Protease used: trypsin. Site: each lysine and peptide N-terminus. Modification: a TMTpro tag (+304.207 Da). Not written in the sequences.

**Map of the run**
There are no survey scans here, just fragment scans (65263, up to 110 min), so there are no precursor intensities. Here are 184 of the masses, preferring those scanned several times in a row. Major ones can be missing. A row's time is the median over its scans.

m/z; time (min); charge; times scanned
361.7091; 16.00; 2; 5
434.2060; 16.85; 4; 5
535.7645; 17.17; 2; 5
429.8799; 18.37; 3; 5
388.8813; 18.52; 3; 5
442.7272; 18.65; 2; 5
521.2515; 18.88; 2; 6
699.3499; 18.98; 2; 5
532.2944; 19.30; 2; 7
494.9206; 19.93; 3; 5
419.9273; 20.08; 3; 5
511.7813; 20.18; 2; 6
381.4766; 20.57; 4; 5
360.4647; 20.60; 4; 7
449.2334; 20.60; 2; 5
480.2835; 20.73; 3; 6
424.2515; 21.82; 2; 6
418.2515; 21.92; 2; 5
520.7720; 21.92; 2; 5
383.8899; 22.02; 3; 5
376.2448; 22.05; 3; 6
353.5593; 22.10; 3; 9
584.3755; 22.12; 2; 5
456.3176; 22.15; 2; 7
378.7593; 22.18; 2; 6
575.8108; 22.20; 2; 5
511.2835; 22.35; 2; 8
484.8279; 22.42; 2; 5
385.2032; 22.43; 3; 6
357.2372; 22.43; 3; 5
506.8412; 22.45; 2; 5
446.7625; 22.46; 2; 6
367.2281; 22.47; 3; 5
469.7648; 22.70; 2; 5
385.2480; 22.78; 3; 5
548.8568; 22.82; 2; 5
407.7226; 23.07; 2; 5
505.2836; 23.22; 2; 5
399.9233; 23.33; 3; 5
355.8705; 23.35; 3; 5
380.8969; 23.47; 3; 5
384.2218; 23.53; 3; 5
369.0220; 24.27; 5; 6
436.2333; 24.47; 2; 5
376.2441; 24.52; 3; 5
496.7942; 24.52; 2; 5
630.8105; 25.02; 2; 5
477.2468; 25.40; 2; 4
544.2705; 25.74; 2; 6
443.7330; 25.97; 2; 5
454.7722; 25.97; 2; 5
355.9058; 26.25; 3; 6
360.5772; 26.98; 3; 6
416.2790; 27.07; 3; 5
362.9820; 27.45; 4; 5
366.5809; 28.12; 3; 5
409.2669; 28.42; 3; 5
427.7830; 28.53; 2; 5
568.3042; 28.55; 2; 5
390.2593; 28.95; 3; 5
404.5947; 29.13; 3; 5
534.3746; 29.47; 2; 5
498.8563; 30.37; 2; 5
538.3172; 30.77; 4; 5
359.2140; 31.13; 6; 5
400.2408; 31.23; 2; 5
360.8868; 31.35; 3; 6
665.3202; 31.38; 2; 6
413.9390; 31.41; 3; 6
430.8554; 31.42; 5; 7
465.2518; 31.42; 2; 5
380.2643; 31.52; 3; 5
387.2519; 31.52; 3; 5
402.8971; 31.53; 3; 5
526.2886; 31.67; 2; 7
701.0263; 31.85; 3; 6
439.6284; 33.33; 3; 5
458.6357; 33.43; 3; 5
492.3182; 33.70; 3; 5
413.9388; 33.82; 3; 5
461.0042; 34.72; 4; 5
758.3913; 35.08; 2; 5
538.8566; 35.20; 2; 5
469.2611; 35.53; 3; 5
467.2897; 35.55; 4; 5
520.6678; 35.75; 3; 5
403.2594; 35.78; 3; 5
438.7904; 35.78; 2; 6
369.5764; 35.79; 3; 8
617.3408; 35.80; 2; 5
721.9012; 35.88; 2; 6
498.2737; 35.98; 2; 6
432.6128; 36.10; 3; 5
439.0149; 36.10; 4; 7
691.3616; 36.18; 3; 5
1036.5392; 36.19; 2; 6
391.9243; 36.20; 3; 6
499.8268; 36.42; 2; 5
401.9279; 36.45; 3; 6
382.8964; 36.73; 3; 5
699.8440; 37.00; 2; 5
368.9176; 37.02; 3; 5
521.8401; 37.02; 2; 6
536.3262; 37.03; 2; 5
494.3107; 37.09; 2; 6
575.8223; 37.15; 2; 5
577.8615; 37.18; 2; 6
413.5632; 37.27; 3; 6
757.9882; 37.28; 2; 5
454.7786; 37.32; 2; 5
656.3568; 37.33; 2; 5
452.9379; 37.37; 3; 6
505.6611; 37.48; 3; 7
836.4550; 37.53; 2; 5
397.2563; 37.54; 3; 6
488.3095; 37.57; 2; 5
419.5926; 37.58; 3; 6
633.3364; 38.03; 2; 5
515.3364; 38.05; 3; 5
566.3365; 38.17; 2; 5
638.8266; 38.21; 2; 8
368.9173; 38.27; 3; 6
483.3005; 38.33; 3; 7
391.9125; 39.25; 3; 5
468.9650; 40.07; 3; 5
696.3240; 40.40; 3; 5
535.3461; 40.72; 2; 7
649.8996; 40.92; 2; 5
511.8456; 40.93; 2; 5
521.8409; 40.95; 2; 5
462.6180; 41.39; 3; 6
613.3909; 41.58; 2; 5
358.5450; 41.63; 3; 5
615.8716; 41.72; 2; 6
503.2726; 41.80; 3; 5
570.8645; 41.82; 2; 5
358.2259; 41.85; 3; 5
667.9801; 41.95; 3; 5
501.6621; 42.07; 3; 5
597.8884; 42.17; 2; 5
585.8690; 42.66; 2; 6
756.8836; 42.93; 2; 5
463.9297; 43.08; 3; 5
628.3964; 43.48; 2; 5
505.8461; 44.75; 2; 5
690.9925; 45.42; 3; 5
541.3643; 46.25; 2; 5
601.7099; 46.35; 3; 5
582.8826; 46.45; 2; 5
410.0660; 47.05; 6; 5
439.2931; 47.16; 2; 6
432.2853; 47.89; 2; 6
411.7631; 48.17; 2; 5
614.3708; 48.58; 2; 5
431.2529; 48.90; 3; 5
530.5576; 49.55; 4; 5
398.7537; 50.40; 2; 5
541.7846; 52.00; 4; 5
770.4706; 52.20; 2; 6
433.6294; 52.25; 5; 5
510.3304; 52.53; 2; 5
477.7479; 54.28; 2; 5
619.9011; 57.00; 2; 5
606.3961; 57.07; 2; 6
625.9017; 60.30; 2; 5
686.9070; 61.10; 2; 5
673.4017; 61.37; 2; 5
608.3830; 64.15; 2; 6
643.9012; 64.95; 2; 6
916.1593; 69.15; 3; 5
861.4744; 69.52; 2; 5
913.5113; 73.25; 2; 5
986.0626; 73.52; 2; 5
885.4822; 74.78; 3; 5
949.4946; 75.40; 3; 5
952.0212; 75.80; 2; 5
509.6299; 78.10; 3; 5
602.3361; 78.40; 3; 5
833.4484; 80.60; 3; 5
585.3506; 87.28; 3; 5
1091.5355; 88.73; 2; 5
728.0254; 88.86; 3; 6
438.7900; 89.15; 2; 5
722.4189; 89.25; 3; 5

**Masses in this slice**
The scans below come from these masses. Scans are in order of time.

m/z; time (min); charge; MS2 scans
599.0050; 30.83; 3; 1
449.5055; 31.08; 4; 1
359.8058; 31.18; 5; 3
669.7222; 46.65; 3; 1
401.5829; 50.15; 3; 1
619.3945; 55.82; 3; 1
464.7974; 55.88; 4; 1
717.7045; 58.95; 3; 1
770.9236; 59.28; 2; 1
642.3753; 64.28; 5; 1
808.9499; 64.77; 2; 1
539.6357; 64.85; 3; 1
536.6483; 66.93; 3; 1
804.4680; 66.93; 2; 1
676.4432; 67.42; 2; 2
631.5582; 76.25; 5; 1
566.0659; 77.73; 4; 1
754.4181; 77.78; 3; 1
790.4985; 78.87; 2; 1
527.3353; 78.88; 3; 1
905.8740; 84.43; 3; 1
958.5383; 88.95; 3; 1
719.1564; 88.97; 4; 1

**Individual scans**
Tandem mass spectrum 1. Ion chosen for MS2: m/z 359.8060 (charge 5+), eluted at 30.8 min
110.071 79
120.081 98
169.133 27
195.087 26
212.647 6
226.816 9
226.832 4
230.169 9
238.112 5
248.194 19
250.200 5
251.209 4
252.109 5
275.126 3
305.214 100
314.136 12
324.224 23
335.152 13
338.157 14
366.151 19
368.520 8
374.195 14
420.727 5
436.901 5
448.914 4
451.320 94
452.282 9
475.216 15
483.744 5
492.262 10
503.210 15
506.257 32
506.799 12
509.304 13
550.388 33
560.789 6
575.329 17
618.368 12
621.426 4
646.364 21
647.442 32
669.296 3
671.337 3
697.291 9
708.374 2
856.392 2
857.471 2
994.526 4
Annotated peaks: immonium H = 110.071; immonium F = 120.081; int(GH) = 195.087; int(NH) = 252.109; int(HH) = 275.126; intact tag = 305.214; y3++ = 324.224; int(HGGN) = 366.151; b5++ = 420.727; y1 = 451.320; b1 = 452.282; b7++ = 506.257; y7++ = 506.799; b2 = 509.304; y2 = 550.388; y8++ = 575.329; a3 = 618.368; b3 = 646.364; y3 = 647.442
Top hit: FGHHGGNHPVK (confidence 99%)

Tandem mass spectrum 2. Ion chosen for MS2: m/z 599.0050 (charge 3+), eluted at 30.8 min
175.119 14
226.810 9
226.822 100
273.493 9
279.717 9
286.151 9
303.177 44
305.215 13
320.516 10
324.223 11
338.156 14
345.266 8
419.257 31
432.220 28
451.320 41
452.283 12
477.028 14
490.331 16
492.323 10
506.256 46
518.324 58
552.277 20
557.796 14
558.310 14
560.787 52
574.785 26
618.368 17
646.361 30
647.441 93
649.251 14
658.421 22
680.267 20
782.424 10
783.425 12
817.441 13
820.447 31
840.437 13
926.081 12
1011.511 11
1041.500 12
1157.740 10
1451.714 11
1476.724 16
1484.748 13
Same neutral mass as scan 1, at another charge and at about the same time. The peaks in common include scan 1's b1, b3, b7++, y1, y3 and y3++.
Annotated peaks: intact tag = 305.215; y3++ = 324.223; y1 = 451.320; b1 = 452.283; b7++ = 506.256; b8++ = 574.785; a3 = 618.368; b3 = 646.361; y3 = 647.441; b4 = 783.425; b5 = 840.437; b7 = 1011.511
Top hit: FGHHGGNHPVK (confidence 99%)

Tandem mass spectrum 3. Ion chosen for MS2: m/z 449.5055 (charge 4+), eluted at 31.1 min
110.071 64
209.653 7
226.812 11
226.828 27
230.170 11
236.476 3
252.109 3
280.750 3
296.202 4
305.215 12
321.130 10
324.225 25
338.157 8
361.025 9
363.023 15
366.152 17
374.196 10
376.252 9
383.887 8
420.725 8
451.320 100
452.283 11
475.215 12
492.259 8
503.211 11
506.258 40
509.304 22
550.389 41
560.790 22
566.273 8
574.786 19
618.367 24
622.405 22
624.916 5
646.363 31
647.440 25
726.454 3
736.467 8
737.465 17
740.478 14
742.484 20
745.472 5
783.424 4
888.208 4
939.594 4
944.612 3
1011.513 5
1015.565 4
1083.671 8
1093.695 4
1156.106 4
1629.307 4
The same neutral mass as scan 2, in a different charge state and at about the same time. Recurring here: scan 2's b3, b4, b7, b7++, b8++, y1, y3 and y3++.
Annotated peaks: immonium H = 110.071; int(NH) = 252.109; intact tag = 305.215; y3++ = 324.225; int(HGGN) = 366.152; y8+++ = 383.887; b5++ = 420.725; y1 = 451.320; b1 = 452.283; b7++ = 506.258; b2 = 509.304; y2 = 550.389; b8-NH3++ = 566.273; b8++ = 574.786; a3 = 618.367; b3 = 646.363; y3 = 647.440; b4 = 783.424; b7 = 1011.513
Top hit: FGHHGGNHPVK (confidence 99%)

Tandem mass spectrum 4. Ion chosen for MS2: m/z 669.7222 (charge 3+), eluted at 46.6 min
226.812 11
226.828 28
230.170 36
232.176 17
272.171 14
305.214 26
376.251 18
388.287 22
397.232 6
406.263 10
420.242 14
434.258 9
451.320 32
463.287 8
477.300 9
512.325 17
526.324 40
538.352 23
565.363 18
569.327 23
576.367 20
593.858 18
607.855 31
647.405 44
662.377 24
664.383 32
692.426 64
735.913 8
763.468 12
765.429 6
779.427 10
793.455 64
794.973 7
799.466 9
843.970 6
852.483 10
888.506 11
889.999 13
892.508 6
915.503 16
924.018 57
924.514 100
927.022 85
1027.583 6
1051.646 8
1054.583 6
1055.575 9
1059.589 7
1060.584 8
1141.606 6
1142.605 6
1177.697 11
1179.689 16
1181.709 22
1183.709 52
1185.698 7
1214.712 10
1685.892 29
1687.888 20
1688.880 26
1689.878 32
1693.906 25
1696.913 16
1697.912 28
Annotated peaks: intact tag = 305.214; y4++ = 397.232; a1 = 406.263; b1 = 434.258; y1 = 451.320; b4++ = 526.324; y2 = 565.363; b5++ = 607.855; y4 = 793.455; b4 = 1051.646; y7 = 1141.606; y7 iso1 = 1142.605; b5 = 1214.712
Top hit: EKGQYPMNK (confidence 99%)
Likely co-fragmented peptide: ASLAPGSK [z=2] - b2 = 463.287; y2 = 538.352; b3 = 576.367; b4 = 647.405; y4 = 692.426; y5 = 763.468; b7 = 888.506

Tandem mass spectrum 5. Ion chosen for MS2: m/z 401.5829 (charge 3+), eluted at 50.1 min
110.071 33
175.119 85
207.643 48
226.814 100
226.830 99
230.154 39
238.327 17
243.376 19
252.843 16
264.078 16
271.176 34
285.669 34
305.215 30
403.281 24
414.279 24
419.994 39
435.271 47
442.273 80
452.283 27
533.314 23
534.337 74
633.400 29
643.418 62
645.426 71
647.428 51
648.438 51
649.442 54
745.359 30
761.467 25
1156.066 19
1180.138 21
Annotated peaks: immonium H = 110.071; y1 = 175.119; y2-NH3 = 271.176; b2++ = 285.669; intact tag = 305.215; a1 = 414.279; y3 = 435.271; b1 = 442.273; y4 = 534.337; y6 = 761.467
Top hit: HQVVFLR (confidence 90%)

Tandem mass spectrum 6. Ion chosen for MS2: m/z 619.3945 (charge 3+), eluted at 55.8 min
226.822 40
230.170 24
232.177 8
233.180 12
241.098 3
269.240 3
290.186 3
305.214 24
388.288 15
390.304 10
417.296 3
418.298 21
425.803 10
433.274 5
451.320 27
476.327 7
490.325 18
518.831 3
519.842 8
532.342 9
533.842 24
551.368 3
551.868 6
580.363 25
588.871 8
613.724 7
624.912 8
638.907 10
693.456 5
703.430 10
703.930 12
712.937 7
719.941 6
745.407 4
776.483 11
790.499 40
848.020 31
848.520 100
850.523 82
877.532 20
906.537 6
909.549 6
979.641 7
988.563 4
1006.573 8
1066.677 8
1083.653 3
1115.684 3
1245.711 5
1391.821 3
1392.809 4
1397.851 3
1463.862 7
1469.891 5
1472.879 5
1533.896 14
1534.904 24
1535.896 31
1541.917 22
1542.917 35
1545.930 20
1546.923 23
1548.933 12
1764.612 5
Annotated peaks: intact tag = 305.214; a1 = 390.304; b1 = 418.298; b2++ = 425.803; y1 = 451.320; b3++ = 490.325; b4++ = 533.842; y2 = 580.363; precursor-NH3+++ = 613.724; b6++ = 638.907; b7++ = 703.430; b7++ iso1 = 703.930; y7++ = 719.941; y4 = 790.499; y5 = 877.532; b3 = 979.641; y6-H2O = 988.563; y6 = 1006.573; b4 = 1066.677
Top hit: LKESPIEK (confidence 99%)

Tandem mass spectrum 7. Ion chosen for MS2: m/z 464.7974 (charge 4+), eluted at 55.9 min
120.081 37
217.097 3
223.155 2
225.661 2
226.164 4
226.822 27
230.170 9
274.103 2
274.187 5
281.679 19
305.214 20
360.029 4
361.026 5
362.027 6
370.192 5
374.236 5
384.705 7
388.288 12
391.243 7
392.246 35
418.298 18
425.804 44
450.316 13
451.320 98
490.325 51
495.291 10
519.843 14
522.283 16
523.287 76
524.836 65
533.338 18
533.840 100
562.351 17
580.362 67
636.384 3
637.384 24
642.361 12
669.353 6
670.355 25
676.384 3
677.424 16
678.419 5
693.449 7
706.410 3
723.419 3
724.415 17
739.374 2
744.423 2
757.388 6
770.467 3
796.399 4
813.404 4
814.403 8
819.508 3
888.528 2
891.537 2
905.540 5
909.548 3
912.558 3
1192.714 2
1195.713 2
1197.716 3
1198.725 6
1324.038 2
Same neutral mass as scan 6, in a different charge state and at about the same time. Shared peaks include that scan's b1, b2++, b3++, b4++, y1 and y2.
Annotated peaks: y1++ = 226.164; y2-H2O++ = 281.679; intact tag = 305.214; b1 = 418.298; b2++ = 425.804; y1 = 451.320; b3++ = 490.325; b4-H2O++ = 524.836; b4++ = 533.840; y2-H2O = 562.351; y2 = 580.362; y3 = 693.449
Top hit: LKESPIEK (confidence 99%)
Likely co-fragmented peptide: SMFSGEK [z=3] - b2 = 523.287; y3 = 637.384; b3 = 670.355; y4 = 724.415; b4 = 757.388; b5 = 814.403

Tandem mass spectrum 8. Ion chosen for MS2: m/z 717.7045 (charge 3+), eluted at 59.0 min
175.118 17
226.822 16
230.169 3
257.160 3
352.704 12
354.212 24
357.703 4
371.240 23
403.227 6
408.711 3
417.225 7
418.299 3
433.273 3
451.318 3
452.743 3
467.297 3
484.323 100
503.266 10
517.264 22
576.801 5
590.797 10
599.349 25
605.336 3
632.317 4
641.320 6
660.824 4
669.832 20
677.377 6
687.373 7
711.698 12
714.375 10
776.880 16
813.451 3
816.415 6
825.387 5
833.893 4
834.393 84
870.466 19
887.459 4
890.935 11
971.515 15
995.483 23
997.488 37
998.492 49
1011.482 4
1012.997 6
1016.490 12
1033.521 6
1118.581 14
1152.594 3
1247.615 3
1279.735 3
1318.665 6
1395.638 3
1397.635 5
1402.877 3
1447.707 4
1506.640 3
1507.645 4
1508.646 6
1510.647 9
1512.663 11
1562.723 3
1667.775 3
Annotated peaks: y1 = 175.118; y2-NH3 = 257.160; b3++ = 352.704; y3-NH3 = 354.212; y3 = 371.240; b4-NH3++ = 408.711; b4++ = 417.225; b1 = 433.273; b5++ = 452.743; y4-NH3 = 467.297; y4 = 484.323; b6++ = 517.264; b7++ = 590.797; y5 = 599.349; b8-H2O++ = 632.317; b8++ = 641.320; b9-H2O++ = 660.824; b9++ = 669.832; b3-NH3 = 687.373; precursor-H2O+++ = 711.698; y6 = 714.375; b11++ = 776.880; y7 = 813.451; b4-NH3 = 816.415; b12-H2O++ = 825.387; b12++ = 834.393; y8 = 870.466; b5-NH3 = 887.459; b13++ = 890.935; y9 = 971.515; b6-NH3 = 1016.490; b6 = 1033.521; y10 = 1118.581; y11 = 1247.615; y12 = 1318.665; y13 = 1447.707; y14 = 1562.723; b12 = 1667.775
Top hit: QRDEAEFTGVDDIPVR (confidence 99%)

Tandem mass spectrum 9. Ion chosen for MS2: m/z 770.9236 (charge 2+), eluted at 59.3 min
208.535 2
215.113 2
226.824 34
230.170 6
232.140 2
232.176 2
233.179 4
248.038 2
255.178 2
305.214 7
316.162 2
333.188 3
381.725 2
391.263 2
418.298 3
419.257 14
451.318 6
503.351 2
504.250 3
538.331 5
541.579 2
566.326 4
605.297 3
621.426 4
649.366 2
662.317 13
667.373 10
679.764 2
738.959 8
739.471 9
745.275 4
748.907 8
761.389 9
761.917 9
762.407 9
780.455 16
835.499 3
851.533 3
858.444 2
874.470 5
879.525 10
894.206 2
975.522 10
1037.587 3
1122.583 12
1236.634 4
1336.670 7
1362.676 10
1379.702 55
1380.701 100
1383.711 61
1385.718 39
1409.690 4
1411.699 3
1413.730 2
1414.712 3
Annotated peaks: y2-NH3 = 215.113; y2 = 232.140; intact tag = 305.214; y3-NH3 = 316.162; y3 = 333.188; a1 = 391.263; b1 = 419.257; y5 = 504.250; a2 = 538.331; b2 = 566.326; y6 = 605.297; b3-H2O = 649.366; y7 = 662.317; b3 = 667.373; y8 = 761.389; precursor-H2O++ = 761.917; precursor-NH3++ = 762.407; b4 = 780.455; a5 = 851.533; y9 = 874.470; b5 = 879.525; y10 = 975.522; b7 = 1037.587; y11 = 1122.583
Top hit: NFTLVGTGNTGR (confidence 99%)

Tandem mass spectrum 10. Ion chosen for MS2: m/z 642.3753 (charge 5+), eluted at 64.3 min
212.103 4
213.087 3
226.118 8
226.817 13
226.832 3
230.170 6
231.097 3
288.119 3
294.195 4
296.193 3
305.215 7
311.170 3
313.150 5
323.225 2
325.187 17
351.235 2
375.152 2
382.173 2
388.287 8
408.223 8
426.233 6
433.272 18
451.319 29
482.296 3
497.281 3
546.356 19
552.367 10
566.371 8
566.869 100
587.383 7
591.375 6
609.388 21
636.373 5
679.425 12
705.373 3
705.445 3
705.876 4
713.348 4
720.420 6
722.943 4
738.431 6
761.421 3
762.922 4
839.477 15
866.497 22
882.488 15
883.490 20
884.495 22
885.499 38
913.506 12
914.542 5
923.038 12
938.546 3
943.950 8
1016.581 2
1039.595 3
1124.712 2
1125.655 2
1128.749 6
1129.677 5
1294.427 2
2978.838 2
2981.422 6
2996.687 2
Annotated peaks: int(TE-H2O) = 213.087; int(PQ) = 226.118; int(TE) = 231.097; int(SEA) = 288.119; y3-H2O++ = 296.193; intact tag = 305.215; int(PQS) = 313.150; int(PVQ) = 325.187; int(SSEA) = 375.152; int(PVQT) = 426.233; b1 = 433.272; y1 = 451.319; b2 = 546.356; y2 = 552.367; b5++ = 566.869; int(PGK) = 587.383; y3-H2O = 591.375; y3 = 609.388; b7++ = 679.425; y4-H2O = 720.420; b8++ = 722.943; y4 = 738.431; y5 = 839.477; b11++ = 866.497; y14++ = 882.488; b12++ = 923.038; y6 = 938.546; y7 = 1039.595
Top hit: QLPGKPQSSEAIPVQTVTEGTK (confidence 99%)

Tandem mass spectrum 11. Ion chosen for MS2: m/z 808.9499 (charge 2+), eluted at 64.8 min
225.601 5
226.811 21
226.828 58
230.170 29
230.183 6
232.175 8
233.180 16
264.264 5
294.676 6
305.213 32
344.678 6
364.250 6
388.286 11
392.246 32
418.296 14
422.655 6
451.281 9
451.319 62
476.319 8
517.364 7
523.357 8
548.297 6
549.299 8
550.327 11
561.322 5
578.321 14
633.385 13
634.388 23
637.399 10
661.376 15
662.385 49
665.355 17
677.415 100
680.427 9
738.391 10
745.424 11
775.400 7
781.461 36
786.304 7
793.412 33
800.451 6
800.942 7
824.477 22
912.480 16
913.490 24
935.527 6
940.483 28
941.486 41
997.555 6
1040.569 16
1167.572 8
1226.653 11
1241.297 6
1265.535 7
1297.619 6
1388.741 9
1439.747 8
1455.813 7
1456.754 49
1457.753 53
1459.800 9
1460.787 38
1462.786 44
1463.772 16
Annotated peaks: intact tag = 305.213; a1 = 364.250; b1 = 392.246; y1 = 451.319; a2 = 550.327; b2 = 578.321; b3 = 665.355; y3 = 677.415; b4-H2O = 775.400; b4 = 793.412; y4 = 824.477; b5 = 940.483
Top hit: SWSQFPEK (confidence 99%)

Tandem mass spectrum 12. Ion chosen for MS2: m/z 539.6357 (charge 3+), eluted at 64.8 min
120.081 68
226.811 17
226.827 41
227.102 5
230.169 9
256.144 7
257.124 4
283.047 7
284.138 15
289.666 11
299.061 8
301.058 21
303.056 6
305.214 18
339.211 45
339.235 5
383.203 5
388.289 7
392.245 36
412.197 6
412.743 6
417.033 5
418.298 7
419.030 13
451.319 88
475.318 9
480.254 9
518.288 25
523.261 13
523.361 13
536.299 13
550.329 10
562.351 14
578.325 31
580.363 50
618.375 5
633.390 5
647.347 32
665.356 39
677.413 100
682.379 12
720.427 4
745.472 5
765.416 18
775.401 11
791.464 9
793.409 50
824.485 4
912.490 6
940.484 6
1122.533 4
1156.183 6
The same neutral mass as scan 11, in a different charge state and at about the same time. The peaks in common include scan 11's b1, b2, b3, b4, b5, y1, y3 and y4.
Annotated peaks: immonium F = 120.081; int(PE) = 227.102; intact tag = 305.214; y3++ = 339.211; b1 = 392.245; y4++ = 412.743; y1 = 451.319; a2 = 550.329; y2-H2O = 562.351; b2 = 578.325; y2 = 580.363; b3-H2O = 647.347; b3 = 665.356; y3 = 677.413; a4 = 765.416; b4-H2O = 775.401; b4 = 793.409; y4 = 824.485; a5 = 912.490; b5 = 940.484
Top hit: SWSQFPEK (confidence 99%)

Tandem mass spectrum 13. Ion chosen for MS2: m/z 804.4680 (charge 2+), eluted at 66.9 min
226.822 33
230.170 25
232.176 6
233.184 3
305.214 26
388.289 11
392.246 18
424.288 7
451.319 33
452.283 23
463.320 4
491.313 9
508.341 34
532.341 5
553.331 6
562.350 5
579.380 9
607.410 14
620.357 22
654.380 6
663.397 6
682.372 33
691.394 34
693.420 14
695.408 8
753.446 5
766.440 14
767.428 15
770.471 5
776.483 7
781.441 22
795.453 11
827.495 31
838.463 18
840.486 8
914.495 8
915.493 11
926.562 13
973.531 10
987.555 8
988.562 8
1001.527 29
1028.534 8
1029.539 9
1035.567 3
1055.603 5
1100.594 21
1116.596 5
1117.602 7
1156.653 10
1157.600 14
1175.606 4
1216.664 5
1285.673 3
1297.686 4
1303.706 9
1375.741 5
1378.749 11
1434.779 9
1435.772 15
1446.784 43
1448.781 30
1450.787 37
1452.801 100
Annotated peaks: intact tag = 305.214; a1 = 424.288; y1 = 451.319; b1 = 452.283; y2-NH3 = 491.313; y2 = 508.341; b2 = 553.331; y3 = 607.410; a3 = 654.380; b3 = 682.372; y4-NH3 = 753.446; y4 = 770.471; b4 = 781.441; y5 = 827.495; b5 = 838.463; y6 = 926.562; a6 = 973.531; b6 = 1001.527; y7 = 1055.603; b7 = 1100.594; y8 = 1156.653
Top hit: FTEVGYVGK (confidence 99%)

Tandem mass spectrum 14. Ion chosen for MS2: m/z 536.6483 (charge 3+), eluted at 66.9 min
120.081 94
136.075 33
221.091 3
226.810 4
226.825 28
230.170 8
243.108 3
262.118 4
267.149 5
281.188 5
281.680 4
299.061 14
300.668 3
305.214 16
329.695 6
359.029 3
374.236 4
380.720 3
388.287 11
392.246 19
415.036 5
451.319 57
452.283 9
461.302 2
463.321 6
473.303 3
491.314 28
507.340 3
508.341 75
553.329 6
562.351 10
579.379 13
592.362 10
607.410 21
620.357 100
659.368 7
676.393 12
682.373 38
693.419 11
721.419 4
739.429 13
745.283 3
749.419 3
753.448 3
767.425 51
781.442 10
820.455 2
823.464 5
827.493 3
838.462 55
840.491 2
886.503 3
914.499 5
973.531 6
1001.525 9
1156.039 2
Same neutral mass as scan 13, in a different charge state and at about the same time. Shared peaks include scan 13's b3, b4, b5, b6, y1, y2, y3 and y5.
Annotated peaks: immonium F = 120.081; immonium Y = 136.075; int(GY) = 221.091; intact tag = 305.214; y1 = 451.319; b1 = 452.283; y2-NH3 = 491.314; y2 = 508.341; b2 = 553.329; y3 = 607.410; b3 = 682.373; y4-NH3 = 753.448; b4 = 781.442; b5-H2O = 820.455; y5 = 827.493; b5 = 838.462; a6 = 973.531; b6 = 1001.525
Top hit: FTEVGYVGK (confidence 99%)

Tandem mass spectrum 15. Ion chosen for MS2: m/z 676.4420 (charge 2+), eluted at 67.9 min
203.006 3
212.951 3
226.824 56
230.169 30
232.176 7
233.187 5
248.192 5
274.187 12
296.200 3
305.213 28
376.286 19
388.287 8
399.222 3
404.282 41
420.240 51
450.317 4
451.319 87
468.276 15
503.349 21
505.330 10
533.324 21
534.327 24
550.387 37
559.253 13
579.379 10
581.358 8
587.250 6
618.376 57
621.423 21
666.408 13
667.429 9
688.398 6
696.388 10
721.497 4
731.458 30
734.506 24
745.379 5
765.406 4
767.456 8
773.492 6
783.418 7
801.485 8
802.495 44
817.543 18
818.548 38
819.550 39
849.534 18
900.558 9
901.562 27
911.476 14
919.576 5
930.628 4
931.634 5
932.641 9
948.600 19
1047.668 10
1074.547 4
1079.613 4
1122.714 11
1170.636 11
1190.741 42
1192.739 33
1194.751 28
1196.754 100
Annotated peaks: intact tag = 305.213; a1 = 376.286; int(VDIA) = 399.222; b1 = 404.282; y1 = 451.319; b2 = 503.349; y2 = 550.387; b3 = 618.376; y3 = 621.423; precursor-H2O++ = 667.429; b4 = 731.458; y4 = 734.506; b5 = 802.495; y5 = 849.534; b6 = 901.562; y6 = 948.600
Top hit: VVDIAVK (confidence 95%)

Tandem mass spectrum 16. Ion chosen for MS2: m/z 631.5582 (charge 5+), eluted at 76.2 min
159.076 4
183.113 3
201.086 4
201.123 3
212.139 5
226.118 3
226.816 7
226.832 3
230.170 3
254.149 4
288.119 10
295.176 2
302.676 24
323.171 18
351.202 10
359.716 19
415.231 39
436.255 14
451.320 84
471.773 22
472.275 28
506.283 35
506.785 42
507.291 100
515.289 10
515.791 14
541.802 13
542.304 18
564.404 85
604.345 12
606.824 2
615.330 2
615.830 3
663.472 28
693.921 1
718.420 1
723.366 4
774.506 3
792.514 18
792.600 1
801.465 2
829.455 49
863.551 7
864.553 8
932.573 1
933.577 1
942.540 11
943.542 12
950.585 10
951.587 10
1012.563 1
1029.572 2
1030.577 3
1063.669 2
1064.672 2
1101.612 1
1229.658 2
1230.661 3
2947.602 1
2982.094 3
Annotated peaks: nothing assigned
Top hit: no reliable match
Seems to contain ions of: MAPPQISAEVLK [z=3] - y1 = 451.320; b2 = 507.291; y2 = 564.404; b3 = 604.345; y3 = 663.472; y4 = 792.514; b5 = 829.455; y5 = 863.551; b6 = 942.540; y6 = 950.585; b7 = 1029.572; y7 = 1063.669; b9 = 1229.658

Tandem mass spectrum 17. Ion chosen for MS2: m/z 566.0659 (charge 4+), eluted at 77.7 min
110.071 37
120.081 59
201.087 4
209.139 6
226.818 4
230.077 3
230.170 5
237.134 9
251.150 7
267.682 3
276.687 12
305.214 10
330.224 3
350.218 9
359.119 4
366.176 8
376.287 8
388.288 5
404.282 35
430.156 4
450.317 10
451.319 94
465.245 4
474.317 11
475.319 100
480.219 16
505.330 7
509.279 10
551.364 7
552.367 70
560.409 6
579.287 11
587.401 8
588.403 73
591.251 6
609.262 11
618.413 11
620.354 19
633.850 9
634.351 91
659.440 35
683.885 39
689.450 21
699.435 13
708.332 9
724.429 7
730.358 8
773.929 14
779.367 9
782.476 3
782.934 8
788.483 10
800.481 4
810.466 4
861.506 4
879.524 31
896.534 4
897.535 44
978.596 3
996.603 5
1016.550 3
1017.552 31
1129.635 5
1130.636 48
Annotated peaks: immonium H = 110.071; intact tag = 305.214; y1 = 451.319; b2 = 505.330; b3 = 618.413; b4 = 689.450; y3 = 724.429; y10++ = 730.358
Top hit: ISLALPGEAEDHSWK (confidence 99%)
Likely co-fragmented peptide: VALAENDLHVPTFTK [z=4] - b2 = 475.319; y2 = 552.367; b3 = 588.403; b4 = 659.440; y3 = 699.435; b5 = 788.483; y4 = 800.481; y5 = 897.535; y6 = 996.603; b7 = 1017.552; b8 = 1130.636

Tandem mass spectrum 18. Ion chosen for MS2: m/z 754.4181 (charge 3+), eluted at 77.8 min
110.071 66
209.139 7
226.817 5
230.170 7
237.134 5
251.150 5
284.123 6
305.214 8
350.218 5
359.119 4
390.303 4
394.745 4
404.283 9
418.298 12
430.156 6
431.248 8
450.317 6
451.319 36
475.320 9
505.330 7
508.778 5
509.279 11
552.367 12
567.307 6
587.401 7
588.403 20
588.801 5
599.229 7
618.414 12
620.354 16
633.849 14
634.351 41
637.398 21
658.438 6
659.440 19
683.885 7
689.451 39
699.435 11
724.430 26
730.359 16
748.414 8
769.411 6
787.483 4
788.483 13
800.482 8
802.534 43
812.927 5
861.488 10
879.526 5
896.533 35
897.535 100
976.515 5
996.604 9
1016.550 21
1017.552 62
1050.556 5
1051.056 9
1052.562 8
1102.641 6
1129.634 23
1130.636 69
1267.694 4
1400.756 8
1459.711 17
Same neutral mass as scan 17, in a different charge state and at about the same time. Shared peaks include scan 17's b2, b3, b4, y1, y3 and y10++.
Annotated peaks: immonium H = 110.071; int(PGE) = 284.123; intact tag = 305.214; a1 = 390.303; b1 = 418.298; y4++ = 431.248; y1 = 451.319; b2 = 505.330; y7++ = 588.801; int(PGEAED) = 599.229; b3 = 618.414; y2 = 637.398; b4 = 689.451; y3 = 724.430; y10++ = 730.359; precursor-H2O+++ = 748.414; b12++ = 769.411; b5 = 802.534; b13++ = 812.927; y4 = 861.488; y5 = 976.515; b11 = 1400.756; y10 = 1459.711
Top hit: ISLALPGEAEDHSWK (confidence 99%)
Likely co-fragmented peptide: VALAENDLHVPTFTK [z=3] - b2 = 475.320; y2 = 552.367; b3 = 588.403; b4 = 659.440; y3 = 699.435; b5 = 788.483; y4 = 800.482; y5 = 897.535; y6 = 996.604; b7 = 1017.552; b8 = 1130.636; b9 = 1267.694

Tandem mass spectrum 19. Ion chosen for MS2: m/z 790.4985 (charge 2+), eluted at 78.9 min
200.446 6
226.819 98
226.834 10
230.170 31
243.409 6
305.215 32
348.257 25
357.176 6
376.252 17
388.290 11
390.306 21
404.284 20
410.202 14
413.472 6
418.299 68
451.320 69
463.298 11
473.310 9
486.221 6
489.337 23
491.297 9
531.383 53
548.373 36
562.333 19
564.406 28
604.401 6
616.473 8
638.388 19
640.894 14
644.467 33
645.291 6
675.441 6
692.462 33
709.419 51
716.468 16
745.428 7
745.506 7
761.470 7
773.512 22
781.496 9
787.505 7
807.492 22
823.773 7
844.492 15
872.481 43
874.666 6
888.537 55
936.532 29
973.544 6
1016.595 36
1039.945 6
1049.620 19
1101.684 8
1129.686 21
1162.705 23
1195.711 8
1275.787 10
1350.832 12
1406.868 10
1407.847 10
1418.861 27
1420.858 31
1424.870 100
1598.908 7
Annotated peaks: intact tag = 305.215; int(DQL) = 357.176; a1 = 390.306; b1 = 418.299; y1 = 451.320; int(LEDQ) = 486.221; b2 = 531.383; y2 = 564.406; a3 = 616.473; b3 = 644.467; y3-NH3 = 675.441; y3 = 692.462; b4 = 773.512; precursor-H2O++ = 781.496; y4 = 807.492; b5 = 888.537; y5 = 936.532; b6 = 1016.595; y6 = 1049.620; a7 = 1101.684; b7 = 1129.686; y7 = 1162.705
Top hit: LLLEDQLK (confidence 99%)

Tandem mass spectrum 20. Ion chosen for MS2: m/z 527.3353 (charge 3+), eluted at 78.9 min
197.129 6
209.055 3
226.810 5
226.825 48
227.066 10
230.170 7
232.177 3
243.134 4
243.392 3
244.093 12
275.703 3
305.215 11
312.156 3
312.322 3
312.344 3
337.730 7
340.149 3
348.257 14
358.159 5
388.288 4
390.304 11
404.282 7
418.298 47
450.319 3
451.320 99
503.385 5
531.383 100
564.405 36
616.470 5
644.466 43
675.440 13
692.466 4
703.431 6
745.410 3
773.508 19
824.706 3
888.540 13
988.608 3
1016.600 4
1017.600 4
Same neutral mass as scan 19, in a different charge state and at about the same time. The peaks in common include that scan's b2, b3, b4, b5, b6, y1, y2 and y3.
Annotated peaks: int(LE) = 243.134; int(DQ) = 244.093; intact tag = 305.215; int(LED-H2O) = 340.149; int(LED) = 358.159; a1 = 390.304; b1 = 418.298; y1 = 451.320; a2 = 503.385; b2 = 531.383; y2 = 564.405; a3 = 616.470; b3 = 644.466; y3-NH3 = 675.440; y3 = 692.466; b4 = 773.508; b5 = 888.540; b6 = 1016.600; b6 iso1 = 1017.600
Top hit: LLLEDQLK (confidence 99%)

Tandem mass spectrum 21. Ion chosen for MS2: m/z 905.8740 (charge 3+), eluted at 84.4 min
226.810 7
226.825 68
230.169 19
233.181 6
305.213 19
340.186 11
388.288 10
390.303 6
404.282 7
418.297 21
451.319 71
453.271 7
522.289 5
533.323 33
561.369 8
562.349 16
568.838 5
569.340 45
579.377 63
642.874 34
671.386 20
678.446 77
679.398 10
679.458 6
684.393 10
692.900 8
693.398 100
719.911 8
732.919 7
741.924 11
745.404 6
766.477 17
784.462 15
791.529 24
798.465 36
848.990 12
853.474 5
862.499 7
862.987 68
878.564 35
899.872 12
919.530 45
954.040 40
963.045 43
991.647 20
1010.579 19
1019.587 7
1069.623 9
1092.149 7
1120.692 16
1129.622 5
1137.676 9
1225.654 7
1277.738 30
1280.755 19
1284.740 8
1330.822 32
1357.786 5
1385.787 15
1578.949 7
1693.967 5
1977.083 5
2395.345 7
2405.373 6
Annotated peaks: intact tag = 305.213; int(PIE) = 340.186; a1 = 390.303; b1 = 418.297; y1 = 451.319; int(PIEL) = 453.271; b2 = 533.323; y2-H2O = 561.369; a3 = 562.349; b5++ = 569.340; y2 = 579.377; b6++ = 642.874; y3 = 678.446; b7-H2O++ = 684.393; b7++ = 693.398; b8-H2O++ = 732.919; b8++ = 741.924; y4 = 791.529; b9++ = 798.465; b10++ = 862.987; y5 = 878.564; precursor-H2O+++ = 899.872; b11++ = 919.530; b12-H2O++ = 954.040; b12++ = 963.045; y6 = 991.647; b13-H2O++ = 1010.579; b13++ = 1019.587; y14++ = 1092.149; y7 = 1120.692; b5 = 1137.676; b6 = 1284.740; y9 = 1330.822; a7 = 1357.786; b7 = 1385.787; y11 = 1578.949; y12 = 1693.967
Top hit: IDGKDFTPIELSIVQK (confidence 99%)

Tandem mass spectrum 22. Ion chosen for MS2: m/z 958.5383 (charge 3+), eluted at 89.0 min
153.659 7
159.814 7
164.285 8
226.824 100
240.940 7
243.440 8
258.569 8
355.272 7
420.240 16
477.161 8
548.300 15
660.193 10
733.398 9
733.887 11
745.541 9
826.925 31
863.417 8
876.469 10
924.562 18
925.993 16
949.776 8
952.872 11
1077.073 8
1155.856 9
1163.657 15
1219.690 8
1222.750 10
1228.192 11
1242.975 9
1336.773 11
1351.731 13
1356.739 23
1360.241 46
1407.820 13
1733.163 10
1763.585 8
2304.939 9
Annotated peaks: b1 = 420.240; b2 = 548.300; b7++ = 733.887; b9++ = 826.925; b10++ = 876.469; y9 = 924.562; b11++ = 925.993; precursor-NH3+++ = 952.872; y19++ = 1163.657; y14 = 1407.820
Top hit: DQPEEMKADVVVANILAGPLR (confidence 90%)

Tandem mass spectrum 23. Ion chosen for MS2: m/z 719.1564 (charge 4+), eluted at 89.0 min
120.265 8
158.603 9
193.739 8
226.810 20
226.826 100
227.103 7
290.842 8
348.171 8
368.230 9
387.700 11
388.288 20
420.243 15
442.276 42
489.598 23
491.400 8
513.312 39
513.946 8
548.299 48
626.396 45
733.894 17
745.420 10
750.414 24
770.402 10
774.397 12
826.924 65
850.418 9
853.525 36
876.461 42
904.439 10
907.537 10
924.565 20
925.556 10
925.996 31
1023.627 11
The same neutral mass as scan 22, at another charge and at about the same time. Recurring here: that scan's b1, b2, b7++, b9++, b10++, b11++ and y9.
Annotated peaks: int(PE) = 227.103; y3-NH3 = 368.230; b1 = 420.243; y4 = 442.276; y5 = 513.312; b2 = 548.299; y6 = 626.396; b7++ = 733.894; int(MKAD) = 750.414; b4 = 774.397; b9++ = 826.924; y8 = 853.525; b10++ = 876.461; y9-NH3 = 907.537; y9 = 924.565; b11++ = 925.996; y10 = 1023.627
Top hit: DQPEEMKADVVVANILAGPLR (confidence 99%)

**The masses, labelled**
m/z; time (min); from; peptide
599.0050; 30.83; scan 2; FGHHGGNHPVK
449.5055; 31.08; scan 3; FGHHGGNHPVK
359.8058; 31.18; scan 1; FGHHGGNHPVK
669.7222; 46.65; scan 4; EKGQYPMNK
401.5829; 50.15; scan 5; HQVVFLR
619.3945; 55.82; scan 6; LKESPIEK
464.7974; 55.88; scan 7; LKESPIEK
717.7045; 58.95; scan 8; QRDEAEFTGVDDIPVR
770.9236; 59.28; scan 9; NFTLVGTGNTGR
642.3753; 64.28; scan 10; QLPGKPQSSEAIPVQTVTEGTK
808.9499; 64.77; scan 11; SWSQFPEK
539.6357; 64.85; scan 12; SWSQFPEK
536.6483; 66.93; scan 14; FTEVGYVGK
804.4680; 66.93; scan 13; FTEVGYVGK
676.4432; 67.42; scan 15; VVDIAVK
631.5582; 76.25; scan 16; unlabelled
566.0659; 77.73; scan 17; ISLALPGEAEDHSWK
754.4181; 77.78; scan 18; ISLALPGEAEDHSWK
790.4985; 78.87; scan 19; LLLEDQLK
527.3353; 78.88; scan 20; LLLEDQLK
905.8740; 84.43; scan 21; IDGKDFTPIELSIVQK
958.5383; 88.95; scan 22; DQPEEMKADVVVANILAGPLR
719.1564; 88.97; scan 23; DQPEEMKADVVVANILAGPLR